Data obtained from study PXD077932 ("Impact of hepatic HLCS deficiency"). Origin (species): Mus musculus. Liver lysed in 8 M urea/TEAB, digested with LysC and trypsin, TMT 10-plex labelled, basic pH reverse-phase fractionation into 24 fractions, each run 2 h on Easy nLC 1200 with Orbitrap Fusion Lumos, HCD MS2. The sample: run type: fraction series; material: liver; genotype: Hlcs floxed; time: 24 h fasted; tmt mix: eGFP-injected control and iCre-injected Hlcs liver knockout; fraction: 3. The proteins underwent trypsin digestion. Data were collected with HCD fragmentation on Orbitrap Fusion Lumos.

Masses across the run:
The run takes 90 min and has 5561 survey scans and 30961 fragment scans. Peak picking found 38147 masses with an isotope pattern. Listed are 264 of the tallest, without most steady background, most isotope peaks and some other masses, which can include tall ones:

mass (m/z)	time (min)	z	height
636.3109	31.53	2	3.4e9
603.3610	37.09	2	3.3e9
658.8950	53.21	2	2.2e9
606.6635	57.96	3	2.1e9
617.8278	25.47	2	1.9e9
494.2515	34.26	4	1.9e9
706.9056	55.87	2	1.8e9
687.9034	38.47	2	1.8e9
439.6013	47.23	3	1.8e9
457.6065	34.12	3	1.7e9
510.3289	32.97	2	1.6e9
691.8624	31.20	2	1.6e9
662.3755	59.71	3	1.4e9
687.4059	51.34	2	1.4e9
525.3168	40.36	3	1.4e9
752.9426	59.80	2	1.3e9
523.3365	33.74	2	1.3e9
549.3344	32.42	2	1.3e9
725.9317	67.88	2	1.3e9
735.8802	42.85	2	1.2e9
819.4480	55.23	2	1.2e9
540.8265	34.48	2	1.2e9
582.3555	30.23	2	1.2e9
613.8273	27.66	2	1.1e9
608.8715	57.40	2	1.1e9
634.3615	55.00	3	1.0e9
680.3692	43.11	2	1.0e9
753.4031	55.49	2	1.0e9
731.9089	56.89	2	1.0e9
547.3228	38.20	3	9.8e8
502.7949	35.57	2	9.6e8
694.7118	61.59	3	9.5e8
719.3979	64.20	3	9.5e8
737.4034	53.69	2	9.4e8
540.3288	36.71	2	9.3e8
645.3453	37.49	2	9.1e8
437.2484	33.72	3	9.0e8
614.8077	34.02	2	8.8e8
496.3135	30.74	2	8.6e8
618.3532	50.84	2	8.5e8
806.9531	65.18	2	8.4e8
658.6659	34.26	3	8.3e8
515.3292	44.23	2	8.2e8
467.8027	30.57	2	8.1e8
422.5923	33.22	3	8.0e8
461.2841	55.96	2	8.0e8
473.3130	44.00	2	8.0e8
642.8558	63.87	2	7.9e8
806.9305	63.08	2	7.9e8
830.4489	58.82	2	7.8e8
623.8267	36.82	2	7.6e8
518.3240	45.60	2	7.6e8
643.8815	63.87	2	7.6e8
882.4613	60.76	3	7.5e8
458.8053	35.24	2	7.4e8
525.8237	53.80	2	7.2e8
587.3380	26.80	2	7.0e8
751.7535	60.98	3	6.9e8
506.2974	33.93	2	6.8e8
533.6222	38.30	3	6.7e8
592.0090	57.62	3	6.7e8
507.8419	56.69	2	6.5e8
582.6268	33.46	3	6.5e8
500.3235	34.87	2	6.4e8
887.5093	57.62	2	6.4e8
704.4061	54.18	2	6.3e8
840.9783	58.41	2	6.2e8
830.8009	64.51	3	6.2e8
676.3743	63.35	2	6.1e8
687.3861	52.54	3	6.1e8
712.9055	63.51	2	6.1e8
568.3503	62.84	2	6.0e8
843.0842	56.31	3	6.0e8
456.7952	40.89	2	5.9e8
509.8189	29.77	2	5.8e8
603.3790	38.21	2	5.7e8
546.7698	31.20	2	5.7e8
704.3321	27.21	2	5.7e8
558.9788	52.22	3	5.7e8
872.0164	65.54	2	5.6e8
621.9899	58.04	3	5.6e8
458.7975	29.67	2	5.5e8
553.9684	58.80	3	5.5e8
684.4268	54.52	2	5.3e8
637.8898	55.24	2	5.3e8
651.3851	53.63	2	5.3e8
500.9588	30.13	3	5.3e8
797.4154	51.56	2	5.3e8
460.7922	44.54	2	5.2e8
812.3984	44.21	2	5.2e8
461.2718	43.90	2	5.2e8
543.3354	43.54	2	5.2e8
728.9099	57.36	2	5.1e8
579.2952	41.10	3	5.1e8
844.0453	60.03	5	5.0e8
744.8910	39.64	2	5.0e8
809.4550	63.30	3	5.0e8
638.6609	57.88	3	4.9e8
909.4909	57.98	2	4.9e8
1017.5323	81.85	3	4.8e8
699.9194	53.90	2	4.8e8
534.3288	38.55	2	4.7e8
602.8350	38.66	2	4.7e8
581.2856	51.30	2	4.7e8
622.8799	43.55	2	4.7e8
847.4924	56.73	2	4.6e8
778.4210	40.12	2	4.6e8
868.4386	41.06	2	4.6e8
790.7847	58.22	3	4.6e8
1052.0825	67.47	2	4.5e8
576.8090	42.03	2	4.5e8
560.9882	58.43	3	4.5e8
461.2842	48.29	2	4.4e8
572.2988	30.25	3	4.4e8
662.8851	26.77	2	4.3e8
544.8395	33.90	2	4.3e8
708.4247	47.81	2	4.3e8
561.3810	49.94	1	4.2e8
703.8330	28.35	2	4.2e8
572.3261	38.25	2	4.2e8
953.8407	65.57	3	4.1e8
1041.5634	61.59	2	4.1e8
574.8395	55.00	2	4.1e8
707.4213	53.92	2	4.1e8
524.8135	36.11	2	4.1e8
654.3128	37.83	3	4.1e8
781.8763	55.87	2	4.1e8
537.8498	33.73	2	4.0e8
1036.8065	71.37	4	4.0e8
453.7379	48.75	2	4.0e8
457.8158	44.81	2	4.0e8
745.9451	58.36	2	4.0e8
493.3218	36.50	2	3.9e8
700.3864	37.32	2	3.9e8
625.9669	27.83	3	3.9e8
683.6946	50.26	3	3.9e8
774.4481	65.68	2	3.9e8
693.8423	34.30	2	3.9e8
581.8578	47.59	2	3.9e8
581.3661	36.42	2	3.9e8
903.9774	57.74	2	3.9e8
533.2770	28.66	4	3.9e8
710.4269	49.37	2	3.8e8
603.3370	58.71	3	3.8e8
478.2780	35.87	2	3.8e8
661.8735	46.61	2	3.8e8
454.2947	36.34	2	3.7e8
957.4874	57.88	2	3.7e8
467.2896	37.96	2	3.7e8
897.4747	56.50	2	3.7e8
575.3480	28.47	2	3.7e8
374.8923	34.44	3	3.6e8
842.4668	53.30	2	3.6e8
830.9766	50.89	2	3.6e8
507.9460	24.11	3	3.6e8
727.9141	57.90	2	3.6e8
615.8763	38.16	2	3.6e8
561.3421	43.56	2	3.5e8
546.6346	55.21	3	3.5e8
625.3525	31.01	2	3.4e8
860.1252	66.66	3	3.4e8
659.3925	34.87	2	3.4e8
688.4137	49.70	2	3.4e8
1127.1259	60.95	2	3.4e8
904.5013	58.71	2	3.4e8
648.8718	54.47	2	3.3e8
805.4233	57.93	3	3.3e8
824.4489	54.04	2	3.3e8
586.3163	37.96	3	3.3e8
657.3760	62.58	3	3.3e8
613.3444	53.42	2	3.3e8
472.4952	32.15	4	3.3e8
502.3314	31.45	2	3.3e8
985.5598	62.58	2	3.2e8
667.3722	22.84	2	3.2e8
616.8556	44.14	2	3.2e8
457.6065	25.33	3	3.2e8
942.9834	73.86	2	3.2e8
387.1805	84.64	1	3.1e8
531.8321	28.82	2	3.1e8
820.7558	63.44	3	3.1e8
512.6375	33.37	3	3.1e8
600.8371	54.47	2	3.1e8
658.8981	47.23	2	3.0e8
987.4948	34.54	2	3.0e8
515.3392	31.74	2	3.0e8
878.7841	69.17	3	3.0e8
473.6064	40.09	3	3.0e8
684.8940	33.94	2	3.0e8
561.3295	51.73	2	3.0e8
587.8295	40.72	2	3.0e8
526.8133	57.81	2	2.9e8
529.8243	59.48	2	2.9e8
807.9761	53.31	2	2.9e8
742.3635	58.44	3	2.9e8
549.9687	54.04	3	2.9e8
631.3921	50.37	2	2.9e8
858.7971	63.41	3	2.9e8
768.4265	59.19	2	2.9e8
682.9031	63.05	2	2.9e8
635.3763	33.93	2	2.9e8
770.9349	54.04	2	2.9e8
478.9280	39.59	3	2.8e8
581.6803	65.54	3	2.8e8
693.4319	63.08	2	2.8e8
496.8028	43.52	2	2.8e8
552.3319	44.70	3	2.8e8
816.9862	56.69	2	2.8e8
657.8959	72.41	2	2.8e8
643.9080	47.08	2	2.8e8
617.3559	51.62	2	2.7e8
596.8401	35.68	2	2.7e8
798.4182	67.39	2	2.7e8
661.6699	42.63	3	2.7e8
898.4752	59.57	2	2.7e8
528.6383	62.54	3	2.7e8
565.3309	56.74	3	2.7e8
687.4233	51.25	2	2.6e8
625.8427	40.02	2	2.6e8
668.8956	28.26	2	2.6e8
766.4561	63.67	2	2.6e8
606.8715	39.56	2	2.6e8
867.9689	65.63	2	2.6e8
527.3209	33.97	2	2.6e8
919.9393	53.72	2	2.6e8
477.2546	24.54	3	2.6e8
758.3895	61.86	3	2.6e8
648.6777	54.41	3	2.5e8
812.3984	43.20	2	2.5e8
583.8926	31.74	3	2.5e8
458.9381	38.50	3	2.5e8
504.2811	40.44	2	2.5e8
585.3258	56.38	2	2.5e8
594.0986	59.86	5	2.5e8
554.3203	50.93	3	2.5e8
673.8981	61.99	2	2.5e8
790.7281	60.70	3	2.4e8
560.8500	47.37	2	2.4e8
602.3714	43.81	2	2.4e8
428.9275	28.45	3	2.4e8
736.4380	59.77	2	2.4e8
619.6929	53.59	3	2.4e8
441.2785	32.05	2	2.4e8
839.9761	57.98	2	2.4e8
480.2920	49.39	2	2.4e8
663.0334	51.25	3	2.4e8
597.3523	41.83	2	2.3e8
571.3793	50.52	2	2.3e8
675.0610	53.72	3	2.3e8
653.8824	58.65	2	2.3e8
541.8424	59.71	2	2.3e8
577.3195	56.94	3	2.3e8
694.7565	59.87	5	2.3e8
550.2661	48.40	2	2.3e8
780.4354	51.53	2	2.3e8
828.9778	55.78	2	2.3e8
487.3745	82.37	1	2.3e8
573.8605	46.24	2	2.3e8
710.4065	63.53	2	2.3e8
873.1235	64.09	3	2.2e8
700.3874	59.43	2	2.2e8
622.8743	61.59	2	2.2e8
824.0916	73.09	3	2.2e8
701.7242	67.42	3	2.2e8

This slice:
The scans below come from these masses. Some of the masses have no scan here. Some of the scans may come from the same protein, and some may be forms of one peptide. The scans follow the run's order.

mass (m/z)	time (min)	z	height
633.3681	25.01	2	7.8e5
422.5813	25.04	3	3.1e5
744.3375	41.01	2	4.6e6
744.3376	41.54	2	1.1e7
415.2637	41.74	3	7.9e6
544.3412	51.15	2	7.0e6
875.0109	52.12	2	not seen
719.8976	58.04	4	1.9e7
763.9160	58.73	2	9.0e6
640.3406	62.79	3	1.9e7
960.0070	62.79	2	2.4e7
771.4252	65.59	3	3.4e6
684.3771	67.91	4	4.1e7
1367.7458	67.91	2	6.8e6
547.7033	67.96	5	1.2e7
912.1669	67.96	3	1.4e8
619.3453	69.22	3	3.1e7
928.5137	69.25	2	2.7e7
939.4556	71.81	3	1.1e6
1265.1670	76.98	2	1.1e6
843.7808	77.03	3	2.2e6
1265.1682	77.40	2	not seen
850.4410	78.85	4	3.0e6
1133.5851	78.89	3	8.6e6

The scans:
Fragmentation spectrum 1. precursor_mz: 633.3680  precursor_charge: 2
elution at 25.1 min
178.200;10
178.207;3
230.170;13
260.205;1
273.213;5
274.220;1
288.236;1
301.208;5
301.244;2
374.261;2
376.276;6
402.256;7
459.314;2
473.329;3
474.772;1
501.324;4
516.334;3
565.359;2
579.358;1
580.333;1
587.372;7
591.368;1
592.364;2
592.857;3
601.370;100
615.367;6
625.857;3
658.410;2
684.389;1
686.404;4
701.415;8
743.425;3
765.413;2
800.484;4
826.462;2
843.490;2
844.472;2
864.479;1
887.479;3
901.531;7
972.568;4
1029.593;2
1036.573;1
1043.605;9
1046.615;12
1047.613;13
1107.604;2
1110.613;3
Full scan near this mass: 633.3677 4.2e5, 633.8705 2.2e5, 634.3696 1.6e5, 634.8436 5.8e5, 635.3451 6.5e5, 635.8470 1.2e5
Best match: [TMT6plex]-ATVNAGM[Oxidation]K[TMT6plex] - secure
Source protein: Aldehyde oxidase 3 (Aox3, G3X982)
Peak annotations:
* 376.276 = y1
* 580.333 = y3
* 765.413 = y5
* 864.479 = y6
* 301.208 = b1
* 402.256 = b2
* 501.324 = b3
* 615.367 = b4
* 686.404 = b5
* 743.425 = b6
* 459.314 = y2-CH4SO
* 516.334 = y3-CH4SO
* 701.415 = y5-CH4SO
* 800.484 = y6-CH4SO
* 901.531 = y7-CH4SO
* 826.462 = b7-CH4SO
* 273.213 = a1
* 374.261 = a2
* 473.329 = a3
* 587.372 = a4
* 658.410 = a5
* 601.370 = prec-CH4SO++
* 230.170 = tag ion

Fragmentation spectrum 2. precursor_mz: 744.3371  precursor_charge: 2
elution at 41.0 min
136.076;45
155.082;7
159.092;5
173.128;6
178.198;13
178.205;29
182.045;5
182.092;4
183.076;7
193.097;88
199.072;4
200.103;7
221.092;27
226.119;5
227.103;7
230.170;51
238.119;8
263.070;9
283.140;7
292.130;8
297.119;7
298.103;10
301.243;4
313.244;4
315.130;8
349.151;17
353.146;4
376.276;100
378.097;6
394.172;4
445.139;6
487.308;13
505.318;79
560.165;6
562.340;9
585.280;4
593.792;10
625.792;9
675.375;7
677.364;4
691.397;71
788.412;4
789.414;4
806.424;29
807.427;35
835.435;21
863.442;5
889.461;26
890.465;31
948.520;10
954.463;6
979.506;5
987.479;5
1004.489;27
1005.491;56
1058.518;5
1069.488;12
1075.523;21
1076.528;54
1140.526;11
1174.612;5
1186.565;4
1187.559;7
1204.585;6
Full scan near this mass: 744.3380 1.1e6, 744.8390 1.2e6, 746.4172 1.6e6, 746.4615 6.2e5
Best match: GYQADM[Oxidation]DWEK[TMT6plex] - secure
Source protein: Aldehyde oxidase 3 (Aox3, G3X982)
Peak annotations:
* 376.276 = y1
* 505.318 = y2
* 691.397 = y3
* 806.424 = y4
* 221.092 = b2
* 349.151 = b3
* 487.308 = y2-H2O
* 788.412 = y4-H2O
* 889.461 = y5-CH4SO
* 1004.489 = y6-CH4SO
* 1075.523 = y7-CH4SO
* 193.097 = a2
* 200.103 = internal QA
* 263.070 = internal DM[Oxidation]
* 292.130 = internal YQ
* 315.130 = internal QAD
* 378.097 = internal DM[Oxidation]D
* 136.076 = imm(Y)
* 159.092 = imm(W)
* 230.170 = tag ion

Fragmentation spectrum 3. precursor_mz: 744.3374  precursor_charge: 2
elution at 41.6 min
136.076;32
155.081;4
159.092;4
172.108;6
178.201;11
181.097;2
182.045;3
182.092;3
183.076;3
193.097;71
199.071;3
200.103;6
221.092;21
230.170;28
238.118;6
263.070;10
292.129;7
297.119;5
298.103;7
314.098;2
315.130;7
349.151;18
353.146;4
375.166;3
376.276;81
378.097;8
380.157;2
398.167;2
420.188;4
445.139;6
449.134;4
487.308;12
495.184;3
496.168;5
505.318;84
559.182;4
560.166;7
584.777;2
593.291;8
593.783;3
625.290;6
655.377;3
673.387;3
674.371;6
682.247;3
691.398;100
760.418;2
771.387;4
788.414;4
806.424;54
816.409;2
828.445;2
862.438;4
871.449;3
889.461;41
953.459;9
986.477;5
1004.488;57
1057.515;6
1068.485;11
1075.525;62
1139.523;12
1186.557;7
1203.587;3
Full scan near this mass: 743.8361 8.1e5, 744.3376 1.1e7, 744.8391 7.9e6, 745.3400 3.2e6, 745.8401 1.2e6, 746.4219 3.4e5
Same precursor as scan 2. Recurring here: scan 2's b2, b3, y1, y2, y3 and y4.
Best match: GYQADM[Oxidation]DWEK[TMT6plex] - secure
Source protein: Aldehyde oxidase 3 (Aox3, G3X982)
Peak annotations:
* 376.276 = y1
* 505.318 = y2
* 691.398 = y3
* 806.424 = y4
* 953.459 = y5
* 1068.485 = y6
* 1139.523 = y7
* 221.092 = b2
* 349.151 = b3
* 420.188 = b4
* 682.247 = b6
* 487.308 = y2-H2O
* 673.387 = y3-H2O
* 674.371 = y3-NH3
* 788.414 = y4-H2O
* 889.461 = y5-CH4SO
* 1004.488 = y6-CH4SO
* 1075.525 = y7-CH4SO
* 1203.587 = y8-CH4SO
* 625.290 = y8-H2O++
* 193.097 = a2
* 172.108 = internal QA-CO
* 200.103 = internal QA
* 263.070 = internal DM[Oxidation]
* 292.129 = internal YQ
* 315.130 = internal QAD
* 378.097 = internal DM[Oxidation]D
* 449.134 = internal ADM[Oxidation]D
* 136.076 = imm(Y)
* 159.092 = imm(W)
* 230.170 = tag ion

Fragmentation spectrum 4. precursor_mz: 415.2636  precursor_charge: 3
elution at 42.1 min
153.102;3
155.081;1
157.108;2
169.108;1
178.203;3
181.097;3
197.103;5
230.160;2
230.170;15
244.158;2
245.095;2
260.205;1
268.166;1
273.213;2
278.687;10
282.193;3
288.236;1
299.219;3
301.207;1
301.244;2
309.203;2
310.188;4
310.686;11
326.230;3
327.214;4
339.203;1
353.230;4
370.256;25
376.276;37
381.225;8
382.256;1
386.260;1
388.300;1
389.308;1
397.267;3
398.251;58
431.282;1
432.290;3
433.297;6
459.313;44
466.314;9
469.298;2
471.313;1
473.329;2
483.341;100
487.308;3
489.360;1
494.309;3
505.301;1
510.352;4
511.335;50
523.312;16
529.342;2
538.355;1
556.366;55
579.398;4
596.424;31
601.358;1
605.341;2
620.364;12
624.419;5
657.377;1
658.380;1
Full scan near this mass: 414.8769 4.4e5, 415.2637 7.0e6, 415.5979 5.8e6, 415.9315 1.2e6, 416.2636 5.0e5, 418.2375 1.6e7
Best match: RGIAIIPM[Oxidation]K[TMT6plex] - secure
Source protein: Aldehyde oxidase 3 (Aox3, G3X982)
Peak annotations:
* 376.276 = y1
* 523.312 = y2
* 620.364 = y3
* 310.686 = y3++
* 327.214 = b3
* 398.251 = b4
* 511.335 = b5
* 624.419 = b6
* 459.313 = y2-CH4SO
* 505.301 = y2-H2O
* 556.366 = y3-CH4SO
* 278.687 = y3-CH4SO++
* 197.103 = b2-NH3
* 309.203 = b3-H2O
* 310.188 = b3-NH3
* 381.225 = b4-NH3
* 494.309 = b5-NH3
* 299.219 = a3
* 370.256 = a4
* 483.341 = a5
* 596.424 = a6
* 230.170 = tag ion

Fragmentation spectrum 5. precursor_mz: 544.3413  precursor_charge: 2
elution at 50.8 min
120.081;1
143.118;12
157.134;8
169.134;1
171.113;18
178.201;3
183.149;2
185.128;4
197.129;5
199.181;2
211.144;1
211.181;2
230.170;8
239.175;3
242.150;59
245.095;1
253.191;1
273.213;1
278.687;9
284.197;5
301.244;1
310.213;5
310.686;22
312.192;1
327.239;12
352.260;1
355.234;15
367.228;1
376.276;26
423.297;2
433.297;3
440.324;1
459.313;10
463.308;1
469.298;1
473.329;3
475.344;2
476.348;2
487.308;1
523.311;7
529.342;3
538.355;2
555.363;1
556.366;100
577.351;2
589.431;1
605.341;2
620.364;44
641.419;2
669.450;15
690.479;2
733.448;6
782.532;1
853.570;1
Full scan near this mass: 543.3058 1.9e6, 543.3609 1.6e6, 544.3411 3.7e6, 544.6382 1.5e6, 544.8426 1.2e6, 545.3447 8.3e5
Against scan 4, the neutral mass is about 156.10 Da lighter. Shared peaks include scan 4's y1, y2 and y3. Moved by the same mass: scan 4's b3 to 171.113 (b2 here), b4 to 242.150 (b3 here), b5 to 355.234 (b4 here).
Best match: GIAIIPM[Oxidation]K[TMT6plex] - secure
Source protein: Aldehyde oxidase 3 (Aox3, G3X982)
Peak annotations:
* 376.276 = y1
* 523.311 = y2
* 620.364 = y3
* 733.448 = y4
* 367.228 = y4++
* 171.113 = b2
* 242.150 = b3
* 355.234 = b4
* 459.313 = y2-CH4SO
* 556.366 = y3-CH4SO
* 669.450 = y4-CH4SO
* 782.532 = y5-CH4SO
* 853.570 = y6-CH4SO
* 143.118 = a2
* 327.239 = a4
* 157.134 = internal IA-CO
* 183.149 = internal IP-CO
* 185.128 = internal IA
* 211.144 = internal IP
* 245.095 = internal PM[Oxidation]
* 230.170 = tag ion

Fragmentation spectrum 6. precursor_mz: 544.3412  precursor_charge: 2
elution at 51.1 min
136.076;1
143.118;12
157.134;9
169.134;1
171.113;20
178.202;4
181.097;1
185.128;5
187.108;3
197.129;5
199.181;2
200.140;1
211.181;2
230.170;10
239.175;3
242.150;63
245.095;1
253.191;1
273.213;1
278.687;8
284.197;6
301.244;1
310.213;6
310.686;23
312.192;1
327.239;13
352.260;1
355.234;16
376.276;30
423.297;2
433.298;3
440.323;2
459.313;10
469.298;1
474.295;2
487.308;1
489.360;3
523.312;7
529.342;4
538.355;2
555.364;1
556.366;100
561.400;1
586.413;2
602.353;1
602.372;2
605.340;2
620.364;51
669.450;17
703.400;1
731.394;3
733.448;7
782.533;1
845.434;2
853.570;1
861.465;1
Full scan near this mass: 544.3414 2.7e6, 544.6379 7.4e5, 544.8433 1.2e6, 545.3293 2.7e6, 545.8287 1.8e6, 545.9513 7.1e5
The same precursor as scan 5 and at about the same time. Shared peaks include scan 5's b2, b3, b4, y1, y2, y3 and y4.
Best match: GIAIIPM[Oxidation]K[TMT6plex] - secure
Source protein: Aldehyde oxidase 3 (Aox3, G3X982)
Peak annotations:
* 376.276 = y1
* 523.312 = y2
* 620.364 = y3
* 733.448 = y4
* 171.113 = b2
* 242.150 = b3
* 355.234 = b4
* 459.313 = y2-CH4SO
* 556.366 = y3-CH4SO
* 602.353 = y3-H2O
* 669.450 = y4-CH4SO
* 782.533 = y5-CH4SO
* 853.570 = y6-CH4SO
* 143.118 = a2
* 327.239 = a4
* 157.134 = internal IA-CO
* 185.128 = internal IA
* 245.095 = internal PM[Oxidation]
* 230.170 = tag ion

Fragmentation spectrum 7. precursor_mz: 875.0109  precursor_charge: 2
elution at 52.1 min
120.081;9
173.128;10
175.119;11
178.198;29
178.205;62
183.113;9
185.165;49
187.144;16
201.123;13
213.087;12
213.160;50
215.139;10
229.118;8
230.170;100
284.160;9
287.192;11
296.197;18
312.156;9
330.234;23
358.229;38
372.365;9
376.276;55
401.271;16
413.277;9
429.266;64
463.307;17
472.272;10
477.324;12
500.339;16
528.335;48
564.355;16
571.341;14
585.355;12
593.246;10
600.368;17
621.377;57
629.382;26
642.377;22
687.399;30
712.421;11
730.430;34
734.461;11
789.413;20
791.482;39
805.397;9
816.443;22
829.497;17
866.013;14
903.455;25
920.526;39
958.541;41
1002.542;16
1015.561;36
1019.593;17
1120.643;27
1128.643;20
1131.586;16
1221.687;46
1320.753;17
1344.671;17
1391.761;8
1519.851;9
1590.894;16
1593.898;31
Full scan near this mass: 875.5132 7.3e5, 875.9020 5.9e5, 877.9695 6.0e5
Best match: [TMT6plex]-GAAVTTVEGIGSTK[TMT6plex] - secure
Source protein: Aldehyde oxidase 3 (Aox3, G3X982)
Peak annotations:
* 376.276 = y1
* 477.324 = y2
* 564.355 = y3
* 621.377 = y4
* 734.461 = y5
* 791.482 = y6
* 920.526 = y7
* 1019.593 = y8
* 1120.643 = y9
* 1221.687 = y10
* 1320.753 = y11
* 287.192 = b1
* 358.229 = b2
* 429.266 = b3
* 528.335 = b4
* 629.382 = b5
* 730.430 = b6
* 829.497 = b7
* 958.541 = b8
* 1015.561 = b9
* 1128.643 = b10
* 687.399 = y12-H2O++
* 712.421 = b6-H2O
* 330.234 = a2
* 401.271 = a3
* 500.339 = a4
* 866.013 = prec-H2O++
* 173.128 = internal VT-CO
* 183.113 = internal VT-H2O
* 201.123 = internal VT
* 229.118 = internal VE
* 230.170 = tag ion

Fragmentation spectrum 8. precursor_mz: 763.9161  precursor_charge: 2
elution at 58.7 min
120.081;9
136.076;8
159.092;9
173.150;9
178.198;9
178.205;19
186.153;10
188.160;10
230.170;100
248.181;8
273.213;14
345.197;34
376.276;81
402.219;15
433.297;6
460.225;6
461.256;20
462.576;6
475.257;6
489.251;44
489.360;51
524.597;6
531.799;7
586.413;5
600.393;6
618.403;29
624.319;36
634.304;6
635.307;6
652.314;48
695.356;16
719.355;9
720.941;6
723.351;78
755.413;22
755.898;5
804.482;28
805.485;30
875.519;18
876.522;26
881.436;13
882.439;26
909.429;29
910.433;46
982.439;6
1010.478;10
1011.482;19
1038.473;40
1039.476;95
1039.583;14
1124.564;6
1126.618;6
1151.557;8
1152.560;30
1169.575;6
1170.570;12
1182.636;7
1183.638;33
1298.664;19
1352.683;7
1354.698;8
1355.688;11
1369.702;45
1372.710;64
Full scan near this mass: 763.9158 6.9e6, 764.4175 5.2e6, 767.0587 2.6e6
Best match: [TMT6plex]-DGSYAWEIK[TMT6plex] - secure
Source protein: LRP chaperone MESD (Mesd, Q9ERE7)
Peak annotations:
* 376.276 = y1
* 489.360 = y2
* 618.403 = y3
* 804.482 = y4
* 875.519 = y5
* 1182.636 = y8
* 345.197 = b1
* 402.219 = b2
* 489.251 = b3
* 652.314 = b4
* 723.351 = b5
* 909.429 = b6
* 1038.473 = b7
* 1151.557 = b8
* 600.393 = y3-H2O
* 634.304 = b4-H2O
* 461.256 = a3
* 624.319 = a4
* 695.356 = a5
* 881.436 = a6
* 1010.478 = a7
* 136.076 = imm(Y)
* 159.092 = imm(W)
* 230.170 = tag ion

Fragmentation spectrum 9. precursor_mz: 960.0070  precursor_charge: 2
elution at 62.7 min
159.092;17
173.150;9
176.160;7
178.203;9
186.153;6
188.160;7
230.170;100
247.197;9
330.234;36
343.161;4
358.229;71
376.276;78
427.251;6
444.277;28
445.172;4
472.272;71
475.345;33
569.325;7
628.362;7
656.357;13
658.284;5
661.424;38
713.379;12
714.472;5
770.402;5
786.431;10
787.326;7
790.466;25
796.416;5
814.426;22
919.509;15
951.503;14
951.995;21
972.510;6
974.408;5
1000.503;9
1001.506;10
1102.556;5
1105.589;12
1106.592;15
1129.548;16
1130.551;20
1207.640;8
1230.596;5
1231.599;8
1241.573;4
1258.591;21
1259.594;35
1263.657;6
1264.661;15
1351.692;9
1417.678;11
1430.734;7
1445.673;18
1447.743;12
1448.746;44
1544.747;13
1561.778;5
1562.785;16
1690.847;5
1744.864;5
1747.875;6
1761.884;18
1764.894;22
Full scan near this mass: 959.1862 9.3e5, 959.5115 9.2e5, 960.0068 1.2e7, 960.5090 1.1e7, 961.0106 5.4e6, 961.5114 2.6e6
Best match: [TMT6plex]-QNPSGTWEEWVK[TMT6plex] - secure
Source protein: Aldehyde oxidase 3 (Aox3, G3X982)
Peak annotations:
* 376.276 = y1
* 475.345 = y2
* 661.424 = y3
* 790.466 = y4
* 919.509 = y5
* 1105.589 = y6
* 1263.657 = y8
* 1447.743 = y10
* 1561.778 = y11
* 358.229 = b1
* 472.272 = b2
* 569.325 = b3
* 656.357 = b4
* 713.379 = b5
* 814.426 = b6
* 1000.503 = b7
* 1129.548 = b8
* 1258.591 = b9
* 1544.747 = y11-NH3
* 796.416 = b6-H2O
* 1241.573 = b9-NH3
* 330.234 = a1
* 444.277 = a2
* 628.362 = a4
* 786.431 = a6
* 972.510 = a7
* 1230.596 = a9
* 951.503 = prec-NH3++
* 343.161 = internal PSGT
* 445.172 = internal WEE
* 658.284 = internal PSGTWE
* 159.092 = imm(W)
* 230.170 = tag ion
* 1001.506 = b7 M+1
* 1106.592 = y6 M+1
* 1130.551 = b8 M+1
* 1231.599 = a9 M+1

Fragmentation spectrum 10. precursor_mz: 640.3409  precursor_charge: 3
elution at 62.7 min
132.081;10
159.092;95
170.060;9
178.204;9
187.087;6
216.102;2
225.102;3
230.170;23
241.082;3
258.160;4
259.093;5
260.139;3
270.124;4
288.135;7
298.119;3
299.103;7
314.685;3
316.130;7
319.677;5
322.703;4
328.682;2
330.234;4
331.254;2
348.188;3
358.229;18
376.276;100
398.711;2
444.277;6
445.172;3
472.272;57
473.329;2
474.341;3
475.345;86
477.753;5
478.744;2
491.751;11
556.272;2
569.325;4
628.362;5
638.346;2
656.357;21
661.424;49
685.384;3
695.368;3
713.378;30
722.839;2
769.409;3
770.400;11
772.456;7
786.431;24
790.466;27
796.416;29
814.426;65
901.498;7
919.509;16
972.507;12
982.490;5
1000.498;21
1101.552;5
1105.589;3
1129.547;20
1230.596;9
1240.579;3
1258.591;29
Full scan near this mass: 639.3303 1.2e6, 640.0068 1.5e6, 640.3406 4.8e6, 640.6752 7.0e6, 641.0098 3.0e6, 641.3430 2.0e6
Same neutral mass as scan 9, in a different charge state and at about the same time. Shared peaks include scan 9's b8, b9, y1, y2, y3, y4, y5 and y6.
Best match: [TMT6plex]-QNPSGTWEEWVK[TMT6plex] - secure
Source protein: Aldehyde oxidase 3 (Aox3, G3X982)
Peak annotations:
* 376.276 = y1
* 475.345 = y2
* 661.424 = y3
* 790.466 = y4
* 919.509 = y5
* 1105.589 = y6
* 358.229 = b1
* 472.272 = b2
* 569.325 = b3
* 656.357 = b4
* 713.378 = b5
* 814.426 = b6
* 1000.498 = b7
* 1129.547 = b8
* 1258.591 = b9
* 322.703 = y3-NH3++
* 772.456 = y4-H2O
* 901.498 = y5-H2O
* 638.346 = b4-H2O
* 695.368 = b5-H2O
* 796.416 = b6-H2O
* 982.490 = b7-H2O
* 1240.579 = b9-H2O
* 330.234 = a1
* 444.277 = a2
* 628.362 = a4
* 685.384 = a5
* 786.431 = a6
* 972.507 = a7
* 1101.552 = a8
* 1230.596 = a9
* 241.082 = internal EE-H2O
* 259.093 = internal EE
* 260.139 = internal TW-CO
* 270.124 = internal TW-H2O
* 288.135 = internal TW
* 298.119 = internal WE-H2O
* 316.130 = internal WE
* 445.172 = internal WEE
* 159.092 = imm(W)
* 230.170 = tag ion

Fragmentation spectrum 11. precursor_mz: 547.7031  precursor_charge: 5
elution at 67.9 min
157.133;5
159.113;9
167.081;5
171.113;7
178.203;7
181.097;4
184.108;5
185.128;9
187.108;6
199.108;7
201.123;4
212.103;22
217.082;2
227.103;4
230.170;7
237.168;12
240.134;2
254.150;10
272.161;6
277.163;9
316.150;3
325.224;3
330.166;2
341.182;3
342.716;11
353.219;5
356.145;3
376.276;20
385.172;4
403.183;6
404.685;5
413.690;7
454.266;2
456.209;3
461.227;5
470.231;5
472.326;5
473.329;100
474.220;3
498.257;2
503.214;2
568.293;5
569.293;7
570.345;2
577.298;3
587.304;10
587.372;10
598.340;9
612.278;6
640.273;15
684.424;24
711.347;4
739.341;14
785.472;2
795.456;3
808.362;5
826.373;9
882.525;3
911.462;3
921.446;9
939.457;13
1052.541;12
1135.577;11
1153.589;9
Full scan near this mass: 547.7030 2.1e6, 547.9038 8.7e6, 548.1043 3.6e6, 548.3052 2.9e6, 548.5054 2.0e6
Best match: IASVTDIPEEFHVSLLTPTPNPK[TMT6plex] - probable
Source protein: Aldehyde oxidase 3 (Aox3, G3X982)
Peak annotations:
* 376.276 = y1
* 473.329 = y2
* 237.168 = y2++
* 587.372 = y3
* 684.424 = y4
* 342.716 = y4++
* 785.472 = y5
* 882.525 = y6
* 185.128 = b2
* 272.161 = b3
* 587.304 = b6
* 570.345 = y3-NH3
* 254.150 = b3-H2O
* 353.219 = b4-H2O
* 454.266 = b5-H2O
* 569.293 = b6-H2O
* 157.133 = a2
* 159.113 = internal SV-CO
* 171.113 = internal TP-CO
* 181.097 = internal TP-H2O
* 184.108 = internal PN-CO
* 187.108 = internal SV
* 199.108 = internal TP
* 201.123 = internal VT
* 212.103 = internal PN
* 217.082 = internal TD
* 227.103 = internal PE
* 316.150 = internal VTD
* 330.166 = internal TDI
* 356.145 = internal PEE
* 403.183 = internal SVTD
* 503.214 = internal PEEF
* 640.273 = internal PEEFH
* 739.341 = internal PEEFHV
* 230.170 = tag ion

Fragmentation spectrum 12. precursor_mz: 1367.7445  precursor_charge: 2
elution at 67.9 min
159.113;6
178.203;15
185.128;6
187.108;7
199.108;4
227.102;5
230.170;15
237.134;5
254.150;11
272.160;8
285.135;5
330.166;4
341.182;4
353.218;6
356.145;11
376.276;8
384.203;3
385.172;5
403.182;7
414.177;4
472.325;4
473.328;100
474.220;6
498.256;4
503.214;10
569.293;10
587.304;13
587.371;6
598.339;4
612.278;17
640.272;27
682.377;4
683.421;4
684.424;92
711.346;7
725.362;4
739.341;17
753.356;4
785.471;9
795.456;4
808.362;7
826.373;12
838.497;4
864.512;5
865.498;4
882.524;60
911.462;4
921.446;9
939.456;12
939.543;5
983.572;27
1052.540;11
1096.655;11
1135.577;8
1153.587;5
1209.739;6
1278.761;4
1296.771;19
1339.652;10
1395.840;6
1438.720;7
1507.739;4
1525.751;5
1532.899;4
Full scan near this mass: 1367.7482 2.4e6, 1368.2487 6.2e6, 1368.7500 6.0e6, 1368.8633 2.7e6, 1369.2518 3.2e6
Same neutral mass as scan 11, at another charge and at about the same time. Recurring here: that scan's b3, b6, y1, y2, y3, y4, y5 and y6.
Best match: IASVTDIPEEFHVSLLTPTPNPK[TMT6plex] - secure
Source protein: Aldehyde oxidase 3 (Aox3, G3X982)
Peak annotations:
* 376.276 = y1
* 473.328 = y2
* 587.371 = y3
* 684.424 = y4
* 785.471 = y5
* 882.524 = y6
* 983.572 = y7
* 1096.655 = y8
* 1209.739 = y9
* 1296.771 = y10
* 1395.840 = y11
* 1532.899 = y12
* 185.128 = b2
* 272.160 = b3
* 587.304 = b6
* 1339.652 = b12
* 1438.720 = b13
* 1525.751 = b14
* 864.512 = y6-H2O
* 865.498 = y6-NH3
* 1278.761 = y10-H2O
* 254.150 = b3-H2O
* 353.218 = b4-H2O
* 569.293 = b6-H2O
* 682.377 = b7-H2O
* 1507.739 = b14-H2O
* 159.113 = internal SV-CO
* 187.108 = internal SV
* 199.108 = internal TP
* 227.102 = internal PE
* 237.134 = internal HV
* 285.135 = internal FH
* 330.166 = internal TDI
* 356.145 = internal PEE
* 384.203 = internal FHV
* 403.182 = internal SVTD
* 414.177 = internal EFH
* 503.214 = internal PEEF
* 640.272 = internal PEEFH
* 739.341 = internal PEEFHV
* 230.170 = tag ion

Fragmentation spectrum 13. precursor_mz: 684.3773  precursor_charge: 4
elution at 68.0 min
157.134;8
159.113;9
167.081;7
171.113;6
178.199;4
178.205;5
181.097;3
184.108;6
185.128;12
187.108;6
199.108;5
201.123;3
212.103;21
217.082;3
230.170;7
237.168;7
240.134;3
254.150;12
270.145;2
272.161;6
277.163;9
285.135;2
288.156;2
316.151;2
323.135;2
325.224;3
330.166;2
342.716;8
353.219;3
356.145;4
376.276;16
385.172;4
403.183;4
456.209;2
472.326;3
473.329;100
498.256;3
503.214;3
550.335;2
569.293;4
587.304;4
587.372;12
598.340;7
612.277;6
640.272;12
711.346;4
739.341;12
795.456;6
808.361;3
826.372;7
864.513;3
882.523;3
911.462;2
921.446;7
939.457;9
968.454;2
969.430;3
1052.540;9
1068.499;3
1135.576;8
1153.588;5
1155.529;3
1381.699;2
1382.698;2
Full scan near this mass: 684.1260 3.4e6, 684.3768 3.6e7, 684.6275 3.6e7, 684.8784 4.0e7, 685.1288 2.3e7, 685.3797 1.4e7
Same neutral mass as scan 11, in a different charge state and at about the same time. Shared peaks include that scan's b3, b6, y1, y2, y2++, y3, y4++ and y6.
Best match: IASVTDIPEEFHVSLLTPTPNPK[TMT6plex] - probable
Source protein: Aldehyde oxidase 3 (Aox3, G3X982)
Peak annotations:
* 376.276 = y1
* 473.329 = y2
* 237.168 = y2++
* 587.372 = y3
* 342.716 = y4++
* 882.523 = y6
* 185.128 = b2
* 272.161 = b3
* 587.304 = b6
* 864.513 = y6-H2O
* 254.150 = b3-H2O
* 353.219 = b4-H2O
* 569.293 = b6-H2O
* 157.134 = a2
* 159.113 = internal SV-CO
* 171.113 = internal TP-CO
* 181.097 = internal TP-H2O
* 184.108 = internal PN-CO
* 187.108 = internal SV
* 199.108 = internal TP
* 201.123 = internal VT
* 212.103 = internal PN
* 217.082 = internal TD
* 270.145 = internal SVT-H2O
* 285.135 = internal FH
* 288.156 = internal SVT
* 316.151 = internal VTD
* 330.166 = internal TDI
* 356.145 = internal PEE
* 403.183 = internal SVTD
* 503.214 = internal PEEF
* 640.272 = internal PEEFH
* 739.341 = internal PEEFHV
* 230.170 = tag ion

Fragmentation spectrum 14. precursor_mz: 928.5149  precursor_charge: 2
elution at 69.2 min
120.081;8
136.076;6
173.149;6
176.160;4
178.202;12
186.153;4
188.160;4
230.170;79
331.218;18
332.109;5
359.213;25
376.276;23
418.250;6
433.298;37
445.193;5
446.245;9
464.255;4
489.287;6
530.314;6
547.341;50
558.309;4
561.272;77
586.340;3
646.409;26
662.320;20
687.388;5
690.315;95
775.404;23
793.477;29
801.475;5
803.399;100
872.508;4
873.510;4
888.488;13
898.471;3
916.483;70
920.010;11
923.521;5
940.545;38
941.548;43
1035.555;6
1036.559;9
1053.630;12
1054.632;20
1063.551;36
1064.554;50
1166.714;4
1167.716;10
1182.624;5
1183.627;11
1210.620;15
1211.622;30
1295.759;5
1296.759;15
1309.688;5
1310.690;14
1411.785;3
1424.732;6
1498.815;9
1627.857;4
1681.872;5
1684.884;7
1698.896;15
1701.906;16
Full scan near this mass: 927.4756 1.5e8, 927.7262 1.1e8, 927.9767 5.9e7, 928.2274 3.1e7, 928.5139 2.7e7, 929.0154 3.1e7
Best match: [TMT6plex]-ESDELIFFVNGK[TMT6plex] - secure
Source protein: Aldehyde oxidase 3 (Aox3, G3X982) (or a close relative)
Peak annotations:
* 376.276 = y1
* 433.298 = y2
* 547.341 = y3
* 646.409 = y4
* 793.477 = y5
* 940.545 = y6
* 1053.630 = y7
* 1166.714 = y8
* 1295.759 = y9
* 359.213 = b1
* 446.245 = b2
* 561.272 = b3
* 690.315 = b4
* 803.399 = b5
* 916.483 = b6
* 1063.551 = b7
* 1210.620 = b8
* 1309.688 = b9
* 530.314 = y3-NH3
* 923.521 = y6-NH3
* 898.471 = b6-H2O
* 331.218 = a1
* 418.250 = a2
* 662.320 = a4
* 775.404 = a5
* 888.488 = a6
* 1035.555 = a7
* 1182.624 = a8
* 332.109 = internal SDE
* 445.193 = internal SDEL
* 120.081 = imm(F)
* 230.170 = tag ion
* 941.548 = y6 M+1

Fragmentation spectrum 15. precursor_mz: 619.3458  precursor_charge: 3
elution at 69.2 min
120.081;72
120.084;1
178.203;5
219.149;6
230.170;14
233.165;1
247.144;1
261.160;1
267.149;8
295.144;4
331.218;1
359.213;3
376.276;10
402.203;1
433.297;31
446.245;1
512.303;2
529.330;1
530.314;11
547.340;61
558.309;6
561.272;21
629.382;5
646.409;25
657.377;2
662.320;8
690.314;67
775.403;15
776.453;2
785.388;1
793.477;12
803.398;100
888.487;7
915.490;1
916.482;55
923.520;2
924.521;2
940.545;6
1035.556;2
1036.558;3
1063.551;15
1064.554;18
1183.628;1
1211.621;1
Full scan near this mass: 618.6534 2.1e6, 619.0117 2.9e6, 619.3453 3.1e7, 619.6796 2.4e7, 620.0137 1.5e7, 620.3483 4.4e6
Same neutral mass as scan 14, at another charge and at about the same time. Shared peaks include scan 14's b6, b7, y1, y2, y3, y4, y5 and y6.
Best match: [TMT6plex]-ESDELIFFVNGK[TMT6plex] - secure
Source protein: Aldehyde oxidase 3 (Aox3, G3X982) (or a close relative)
Peak annotations:
* 376.276 = y1
* 433.297 = y2
* 547.340 = y3
* 646.409 = y4
* 793.477 = y5
* 940.545 = y6
* 359.213 = b1
* 446.245 = b2
* 561.272 = b3
* 690.314 = b4
* 803.398 = b5
* 916.482 = b6
* 1063.551 = b7
* 529.330 = y3-H2O
* 530.314 = y3-NH3
* 629.382 = y4-NH3
* 776.453 = y5-NH3
* 923.520 = y6-NH3
* 785.388 = b5-H2O
* 331.218 = a1
* 662.320 = a4
* 775.403 = a5
* 888.487 = a6
* 1035.556 = a7
* 219.149 = internal FV-CO
* 233.165 = internal IF-CO
* 247.144 = internal FV
* 261.160 = internal IF
* 267.149 = internal FF-CO
* 295.144 = internal FF
* 120.081 = imm(F)
* 230.170 = tag ion
* 1064.554 = b7 M+1

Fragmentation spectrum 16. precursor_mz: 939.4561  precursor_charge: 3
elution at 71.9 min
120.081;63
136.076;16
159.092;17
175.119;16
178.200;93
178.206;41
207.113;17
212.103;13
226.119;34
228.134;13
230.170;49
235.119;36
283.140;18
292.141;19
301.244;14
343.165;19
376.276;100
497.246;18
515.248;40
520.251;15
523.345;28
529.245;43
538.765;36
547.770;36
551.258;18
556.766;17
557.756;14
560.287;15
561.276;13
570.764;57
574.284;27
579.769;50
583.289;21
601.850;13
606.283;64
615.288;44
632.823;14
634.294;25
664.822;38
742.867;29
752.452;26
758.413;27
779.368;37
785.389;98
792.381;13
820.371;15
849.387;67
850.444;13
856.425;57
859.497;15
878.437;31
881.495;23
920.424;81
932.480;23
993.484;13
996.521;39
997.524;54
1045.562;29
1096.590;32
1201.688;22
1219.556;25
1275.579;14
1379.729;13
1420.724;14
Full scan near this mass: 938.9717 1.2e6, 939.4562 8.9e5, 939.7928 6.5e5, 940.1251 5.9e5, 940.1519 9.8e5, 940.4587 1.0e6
Best match: [TMT6plex]-VEM[Oxidation]EDAHTAVVGIPHGLDNWSFF - probable
Source protein: Protein phosphatase 1B (Ppm1b, P36993)
Peak annotations:
* 1219.556 = y10
* 849.387 = b5
* 920.424 = b6
* 529.245 = b7++
* 579.769 = b8++
* 615.288 = b9++
* 664.822 = b10++
* 742.867 = b12++
* 785.389 = b5-CH4SO
* 856.425 = b6-CH4SO
* 993.484 = b7-CH4SO
* 570.764 = b8-H2O++
* 606.283 = b9-H2O++
* 1420.724 = b12-CH4SO
* 301.244 = a1
* 292.141 = internal PHG
* 520.251 = internal PHGLD
* 634.294 = internal PHGLDN
* 120.081 = imm(F)
* 159.092 = imm(W)
* 230.170 = tag ion

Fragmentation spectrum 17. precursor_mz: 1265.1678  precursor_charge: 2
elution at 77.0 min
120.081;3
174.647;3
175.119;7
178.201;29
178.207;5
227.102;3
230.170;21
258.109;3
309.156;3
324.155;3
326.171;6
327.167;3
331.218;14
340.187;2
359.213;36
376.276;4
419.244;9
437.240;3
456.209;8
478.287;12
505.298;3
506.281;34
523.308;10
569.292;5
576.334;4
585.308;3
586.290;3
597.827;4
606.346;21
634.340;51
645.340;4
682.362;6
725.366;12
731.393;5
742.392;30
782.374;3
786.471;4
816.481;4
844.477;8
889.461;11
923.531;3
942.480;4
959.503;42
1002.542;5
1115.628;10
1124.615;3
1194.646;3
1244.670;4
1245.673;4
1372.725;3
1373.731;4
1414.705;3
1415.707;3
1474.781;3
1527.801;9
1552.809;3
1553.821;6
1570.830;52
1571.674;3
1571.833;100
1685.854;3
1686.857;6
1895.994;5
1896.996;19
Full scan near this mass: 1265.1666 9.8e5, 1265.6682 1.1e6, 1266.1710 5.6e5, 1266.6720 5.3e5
Best match: [TMT6plex]-EFQPLDPTQELIFPPELMR - secure
Source protein: Aldehyde oxidase 3 (Aox3, G3X982)
Peak annotations:
* 175.119 = y1
* 419.244 = y3
* 645.340 = y5
* 742.392 = y6
* 889.461 = y7
* 1002.542 = y8
* 1115.628 = y9
* 1244.670 = y10
* 1372.725 = y11
* 1570.830 = y13
* 1685.854 = y14
* 1895.994 = y16
* 359.213 = b1
* 506.281 = b2
* 634.340 = b3
* 731.393 = b4
* 844.477 = b5
* 959.503 = b6
* 1414.705 = b10
* 1527.801 = b11
* 725.366 = y6-NH3
* 1552.809 = y13-H2O
* 942.480 = b6-NH3
* 331.218 = a1
* 478.287 = a2
* 606.346 = a3
* 816.481 = a5
* 227.102 = internal PE
* 258.109 = internal QE
* 309.156 = internal PTQ-H2O
* 324.155 = internal PPE
* 326.171 = internal PLD
* 327.167 = internal PTQ
* 340.187 = internal PEL
* 437.240 = internal PPEL
* 456.209 = internal PTQE
* 569.292 = internal PTQEL
* 120.081 = imm(F)
* 230.170 = tag ion
* 1245.673 = y10 M+1
* 1373.731 = y11 M+1
* 1415.707 = b10 M+1
* 1553.821 = y13-H2O M+1

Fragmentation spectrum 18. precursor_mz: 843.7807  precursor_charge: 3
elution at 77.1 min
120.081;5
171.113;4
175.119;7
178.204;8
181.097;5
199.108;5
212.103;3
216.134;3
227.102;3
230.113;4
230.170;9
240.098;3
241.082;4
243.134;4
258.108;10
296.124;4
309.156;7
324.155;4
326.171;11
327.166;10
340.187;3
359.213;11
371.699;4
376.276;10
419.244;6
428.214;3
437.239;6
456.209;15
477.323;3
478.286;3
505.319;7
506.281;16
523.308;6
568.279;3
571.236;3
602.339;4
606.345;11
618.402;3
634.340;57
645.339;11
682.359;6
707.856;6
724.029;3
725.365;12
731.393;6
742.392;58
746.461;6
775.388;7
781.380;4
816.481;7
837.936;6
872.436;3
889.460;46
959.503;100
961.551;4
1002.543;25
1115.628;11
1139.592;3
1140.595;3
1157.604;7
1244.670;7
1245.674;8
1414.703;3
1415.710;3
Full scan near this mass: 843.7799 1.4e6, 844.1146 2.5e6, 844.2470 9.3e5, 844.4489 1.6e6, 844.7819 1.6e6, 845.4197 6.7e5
The same neutral mass as scan 17, at another charge and at about the same time. Shared peaks include that scan's y1, y3, y5, y6, y7, y8, y9 and y10.
Best match: [TMT6plex]-EFQPLDPTQELIFPPELMR - secure
Source protein: Aldehyde oxidase 3 (Aox3, G3X982)
Peak annotations:
* 175.119 = y1
* 419.244 = y3
* 645.339 = y5
* 742.392 = y6
* 371.699 = y6++
* 889.460 = y7
* 1002.543 = y8
* 1115.628 = y9
* 1244.670 = y10
* 359.213 = b1
* 506.281 = b2
* 634.340 = b3
* 731.393 = b4
* 959.503 = b6
* 1157.604 = b8
* 1414.703 = b10
* 725.365 = y6-NH3
* 872.436 = y7-NH3
* 1139.592 = b8-H2O
* 478.286 = a2
* 606.345 = a3
* 171.113 = internal PT-CO
* 181.097 = internal PT-H2O
* 199.108 = internal PT
* 212.103 = internal TQ-H2O
* 227.102 = internal PE
* 230.113 = internal TQ
* 240.098 = internal QE-H2O
* 243.134 = internal EL
* 258.108 = internal QE
* 309.156 = internal PTQ-H2O
* 324.155 = internal PPE
* 326.171 = internal PLD
* 327.166 = internal PTQ
* 340.187 = internal PEL
* 437.239 = internal PPEL
* 456.209 = internal PTQE
* 568.279 = internal PPELM
* 120.081 = imm(F)
* 230.170 = tag ion
* 1140.595 = b8-H2O M+1
* 1245.674 = y10 M+1
* 1415.710 = b10 M+1

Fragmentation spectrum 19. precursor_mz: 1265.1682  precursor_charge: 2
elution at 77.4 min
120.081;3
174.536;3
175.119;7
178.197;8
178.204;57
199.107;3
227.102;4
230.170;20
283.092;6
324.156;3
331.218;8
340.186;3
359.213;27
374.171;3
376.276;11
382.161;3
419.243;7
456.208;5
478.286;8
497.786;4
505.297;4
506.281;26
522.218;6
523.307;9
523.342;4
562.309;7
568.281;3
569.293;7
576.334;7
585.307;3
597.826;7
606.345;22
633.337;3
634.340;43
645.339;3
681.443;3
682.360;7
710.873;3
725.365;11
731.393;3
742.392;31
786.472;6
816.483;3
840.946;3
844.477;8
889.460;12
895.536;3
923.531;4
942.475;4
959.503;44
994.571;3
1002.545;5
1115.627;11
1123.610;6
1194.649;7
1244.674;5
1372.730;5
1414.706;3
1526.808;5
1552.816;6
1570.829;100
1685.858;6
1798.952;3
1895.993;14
Same precursor as scan 17 and at about the same time. The peaks in common include scan 17's y7, y8, y9, y10, y11, y13, y14 and y16.
Best match: [TMT6plex]-EFQPLDPTQELIFPPELMR - secure
Source protein: Aldehyde oxidase 3 (Aox3, G3X982)
Peak annotations:
* 175.119 = y1
* 419.243 = y3
* 645.339 = y5
* 742.392 = y6
* 889.460 = y7
* 1002.545 = y8
* 1115.627 = y9
* 1244.674 = y10
* 1372.730 = y11
* 1570.829 = y13
* 1685.858 = y14
* 1798.952 = y15
* 1895.993 = y16
* 359.213 = b1
* 506.281 = b2
* 634.340 = b3
* 731.393 = b4
* 844.477 = b5
* 959.503 = b6
* 1414.706 = b10
* 725.365 = y6-NH3
* 1552.816 = y13-H2O
* 942.475 = b6-NH3
* 331.218 = a1
* 478.286 = a2
* 606.345 = a3
* 816.483 = a5
* 199.107 = internal PT
* 227.102 = internal PE
* 324.156 = internal PPE
* 340.186 = internal PEL
* 374.171 = internal ELM
* 456.208 = internal PTQE
* 568.281 = internal PPELM
* 569.293 = internal PTQEL
* 120.081 = imm(F)
* 230.170 = tag ion

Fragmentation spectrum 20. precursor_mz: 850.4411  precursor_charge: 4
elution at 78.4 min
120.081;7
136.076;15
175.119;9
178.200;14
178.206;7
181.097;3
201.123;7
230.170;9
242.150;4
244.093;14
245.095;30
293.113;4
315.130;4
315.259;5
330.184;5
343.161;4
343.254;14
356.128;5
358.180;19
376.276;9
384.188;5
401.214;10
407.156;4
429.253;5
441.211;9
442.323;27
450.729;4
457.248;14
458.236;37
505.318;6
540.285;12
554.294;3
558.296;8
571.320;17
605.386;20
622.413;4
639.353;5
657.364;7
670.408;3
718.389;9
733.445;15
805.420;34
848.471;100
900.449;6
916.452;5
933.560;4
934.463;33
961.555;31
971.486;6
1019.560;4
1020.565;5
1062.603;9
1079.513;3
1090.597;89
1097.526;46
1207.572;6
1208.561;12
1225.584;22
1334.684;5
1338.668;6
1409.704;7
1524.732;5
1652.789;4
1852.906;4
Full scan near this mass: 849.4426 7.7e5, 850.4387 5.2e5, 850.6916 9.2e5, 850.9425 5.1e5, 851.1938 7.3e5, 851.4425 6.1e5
Best match: [TMT6plex]-IVYQDIEPM[Oxidation]IVTVQDALQYESFIGPER - secure
Source protein: Aldehyde oxidase 3 (Aox3, G3X982)
Peak annotations:
* 175.119 = y1
* 401.214 = y3
* 458.236 = y4
* 571.320 = y5
* 718.389 = y6
* 805.420 = y7
* 934.463 = y8
* 1097.526 = y9
* 1225.584 = y10
* 1338.668 = y11
* 1409.704 = y12
* 1524.732 = y13
* 1652.789 = y14
* 1852.906 = y16
* 343.254 = b1
* 442.323 = b2
* 605.386 = b3
* 733.445 = b4
* 848.471 = b5
* 961.555 = b6
* 1090.597 = b7
* 1334.684 = b9
* 384.188 = y3-NH3
* 441.211 = y4-NH3
* 554.294 = y5-NH3
* 916.452 = y8-H2O
* 1079.513 = y9-H2O
* 1207.572 = y10-H2O
* 1208.561 = y10-NH3
* 315.259 = a1
* 933.560 = a6
* 1062.603 = a7
* 201.123 = internal VT
* 242.150 = internal LQ
* 244.093 = internal QD
* 245.095 = internal PM[Oxidation]
* 293.113 = internal YE
* 315.130 = internal QDA
* 343.161 = internal VQD
* 358.180 = internal PM[Oxidation]I
* 407.156 = internal YQD
* 457.248 = internal PM[Oxidation]IV
* 558.296 = internal PM[Oxidation]IVT
* 657.364 = internal PM[Oxidation]IVTV
* 120.081 = imm(F)
* 136.076 = imm(Y)
* 230.170 = tag ion

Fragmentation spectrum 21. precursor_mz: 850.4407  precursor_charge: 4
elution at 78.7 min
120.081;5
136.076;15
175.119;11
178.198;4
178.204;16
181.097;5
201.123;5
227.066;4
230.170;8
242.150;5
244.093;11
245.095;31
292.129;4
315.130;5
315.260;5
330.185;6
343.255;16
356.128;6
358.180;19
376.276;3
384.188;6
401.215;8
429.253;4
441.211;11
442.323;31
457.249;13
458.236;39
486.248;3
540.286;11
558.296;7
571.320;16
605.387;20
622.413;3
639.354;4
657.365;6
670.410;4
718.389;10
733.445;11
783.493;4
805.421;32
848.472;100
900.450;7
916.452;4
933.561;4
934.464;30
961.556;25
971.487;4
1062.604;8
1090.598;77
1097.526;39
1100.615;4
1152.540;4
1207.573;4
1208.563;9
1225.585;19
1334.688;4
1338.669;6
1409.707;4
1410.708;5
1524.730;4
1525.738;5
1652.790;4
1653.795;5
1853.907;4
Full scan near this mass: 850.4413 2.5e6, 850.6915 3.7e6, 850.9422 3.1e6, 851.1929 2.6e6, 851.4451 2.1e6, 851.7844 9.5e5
The same precursor as scan 20 and at about the same time. Shared peaks include scan 20's y7, y8, y9, y10, y11, y12, y13 and y14.
Best match: [TMT6plex]-IVYQDIEPM[Oxidation]IVTVQDALQYESFIGPER - secure
Source protein: Aldehyde oxidase 3 (Aox3, G3X982)
Peak annotations:
* 175.119 = y1
* 401.215 = y3
* 458.236 = y4
* 571.320 = y5
* 718.389 = y6
* 805.421 = y7
* 934.464 = y8
* 1097.526 = y9
* 1225.585 = y10
* 1338.669 = y11
* 1409.707 = y12
* 1524.730 = y13
* 1652.790 = y14
* 343.255 = b1
* 442.323 = b2
* 605.387 = b3
* 733.445 = b4
* 848.472 = b5
* 961.556 = b6
* 1090.598 = b7
* 1334.688 = b9
* 384.188 = y3-NH3
* 441.211 = y4-NH3
* 916.452 = y8-H2O
* 1207.573 = y10-H2O
* 1208.563 = y10-NH3
* 315.260 = a1
* 933.561 = a6
* 1062.604 = a7
* 201.123 = internal VT
* 242.150 = internal LQ
* 244.093 = internal QD
* 245.095 = internal PM[Oxidation]
* 292.129 = internal YQ
* 315.130 = internal QDA
* 358.180 = internal PM[Oxidation]I
* 457.249 = internal PM[Oxidation]IV
* 558.296 = internal PM[Oxidation]IVT
* 657.365 = internal PM[Oxidation]IVTV
* 120.081 = imm(F)
* 136.076 = imm(Y)
* 230.170 = tag ion
* 1410.708 = y12 M+1
* 1525.738 = y13 M+1
* 1653.795 = y14 M+1

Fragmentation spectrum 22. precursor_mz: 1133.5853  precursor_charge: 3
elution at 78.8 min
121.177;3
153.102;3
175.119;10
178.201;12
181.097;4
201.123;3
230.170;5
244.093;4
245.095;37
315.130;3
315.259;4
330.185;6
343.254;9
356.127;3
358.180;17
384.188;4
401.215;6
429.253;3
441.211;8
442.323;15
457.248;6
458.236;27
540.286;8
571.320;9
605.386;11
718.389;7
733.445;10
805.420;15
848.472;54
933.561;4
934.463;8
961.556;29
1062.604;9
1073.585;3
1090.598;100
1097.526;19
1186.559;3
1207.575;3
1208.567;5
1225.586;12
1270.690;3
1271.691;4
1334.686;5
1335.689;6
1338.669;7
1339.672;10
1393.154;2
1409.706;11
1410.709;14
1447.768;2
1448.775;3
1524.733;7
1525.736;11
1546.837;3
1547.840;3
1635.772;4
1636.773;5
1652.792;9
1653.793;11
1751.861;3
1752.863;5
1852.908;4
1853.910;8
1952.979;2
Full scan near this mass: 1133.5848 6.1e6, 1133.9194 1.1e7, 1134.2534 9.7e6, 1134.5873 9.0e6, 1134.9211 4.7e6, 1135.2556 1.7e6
Same neutral mass as scan 21, in a different charge state and at about the same time. The peaks in common include that scan's y7, y8, y9, y10, y11, y12, y13 and y14.
Best match: [TMT6plex]-IVYQDIEPM[Oxidation]IVTVQDALQYESFIGPER - secure
Source protein: Aldehyde oxidase 3 (Aox3, G3X982)
Peak annotations:
* 175.119 = y1
* 401.215 = y3
* 458.236 = y4
* 571.320 = y5
* 718.389 = y6
* 805.420 = y7
* 934.463 = y8
* 1097.526 = y9
* 1225.586 = y10
* 1338.669 = y11
* 1409.706 = y12
* 1524.733 = y13
* 1652.792 = y14
* 1751.861 = y15
* 1852.908 = y16
* 343.254 = b1
* 442.323 = b2
* 605.386 = b3
* 733.445 = b4
* 848.472 = b5
* 961.556 = b6
* 1090.598 = b7
* 1334.686 = b9
* 1447.768 = b10
* 1546.837 = b11
* 384.188 = y3-NH3
* 441.211 = y4-NH3
* 1207.575 = y10-H2O
* 1208.567 = y10-NH3
* 1635.772 = y14-NH3
* 1270.690 = b9-CH4SO
* 315.259 = a1
* 933.561 = a6
* 1062.604 = a7
* 201.123 = internal VT
* 244.093 = internal QD
* 245.095 = internal PM[Oxidation]
* 315.130 = internal QDA
* 358.180 = internal PM[Oxidation]I
* 457.248 = internal PM[Oxidation]IV
* 230.170 = tag ion
* 1271.691 = b9-CH4SO M+1
* 1335.689 = b9 M+1
* 1339.672 = y11 M+1
* 1410.709 = y12 M+1
* 1448.775 = b10 M+1
* 1525.736 = y13 M+1
* 1547.840 = b11 M+1
* 1636.773 = y14-NH3 M+1
* 1653.793 = y14 M+1
* 1752.863 = y15 M+1
* 1853.910 = y16 M+1

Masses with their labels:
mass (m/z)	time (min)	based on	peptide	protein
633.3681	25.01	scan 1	[TMT6plex]-ATVNAGM[Oxidation]K[TMT6plex]	Aox3
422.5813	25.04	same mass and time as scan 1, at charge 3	[TMT6plex]-ATVNAGM[Oxidation]K[TMT6plex]	Aox3
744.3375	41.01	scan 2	GYQADM[Oxidation]DWEK[TMT6plex]	Aox3
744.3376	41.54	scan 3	GYQADM[Oxidation]DWEK[TMT6plex]	Aox3
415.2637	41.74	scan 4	RGIAIIPM[Oxidation]K[TMT6plex]	Aox3
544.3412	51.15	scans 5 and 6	GIAIIPM[Oxidation]K[TMT6plex]	Aox3
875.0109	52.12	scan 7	[TMT6plex]-GAAVTTVEGIGSTK[TMT6plex]	Aox3
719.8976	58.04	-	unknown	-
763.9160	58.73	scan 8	[TMT6plex]-DGSYAWEIK[TMT6plex]	Mesd
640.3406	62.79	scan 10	[TMT6plex]-QNPSGTWEEWVK[TMT6plex]	Aox3
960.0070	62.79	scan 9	[TMT6plex]-QNPSGTWEEWVK[TMT6plex]	Aox3
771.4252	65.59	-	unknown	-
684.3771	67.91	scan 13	IASVTDIPEEFHVSLLTPTPNPK[TMT6plex]	Aox3
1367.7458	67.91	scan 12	IASVTDIPEEFHVSLLTPTPNPK[TMT6plex]	Aox3
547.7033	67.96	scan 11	IASVTDIPEEFHVSLLTPTPNPK[TMT6plex]	Aox3
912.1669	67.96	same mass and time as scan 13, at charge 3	IASVTDIPEEFHVSLLTPTPNPK[TMT6plex]	Aox3
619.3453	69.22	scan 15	[TMT6plex]-ESDELIFFVNGK[TMT6plex]	Aox3 (or a close relative)
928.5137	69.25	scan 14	[TMT6plex]-ESDELIFFVNGK[TMT6plex]	Aox3 (or a close relative)
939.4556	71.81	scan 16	[TMT6plex]-VEM[Oxidation]EDAHTAVVGIPHGLDNWSFF	Ppm1b
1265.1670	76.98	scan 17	[TMT6plex]-EFQPLDPTQELIFPPELMR	Aox3
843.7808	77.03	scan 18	[TMT6plex]-EFQPLDPTQELIFPPELMR	Aox3
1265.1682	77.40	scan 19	[TMT6plex]-EFQPLDPTQELIFPPELMR	Aox3
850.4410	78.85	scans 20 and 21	[TMT6plex]-IVYQDIEPM[Oxidation]IVTVQDALQYESFIGPER	Aox3
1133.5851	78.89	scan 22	[TMT6plex]-IVYQDIEPM[Oxidation]IVTVQDALQYESFIGPER	Aox3

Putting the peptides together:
- Scans 1, 2, 3, 4, 5, 6, 7, 9, 10, 11, 12, 13, 14, 15, 17, 18, 19, 20, 21 and 22: 10 peptides of Aldehyde oxidase 3 (Aox3, G3X982). These scans cover residues 6-17, 86-99, 206-224, 439-446, 691-717, 1001-1009, 1112-1123, 1140-1149 and 1234-1256 of its 1335 residues. 1 of the peptides could also come from a close relative.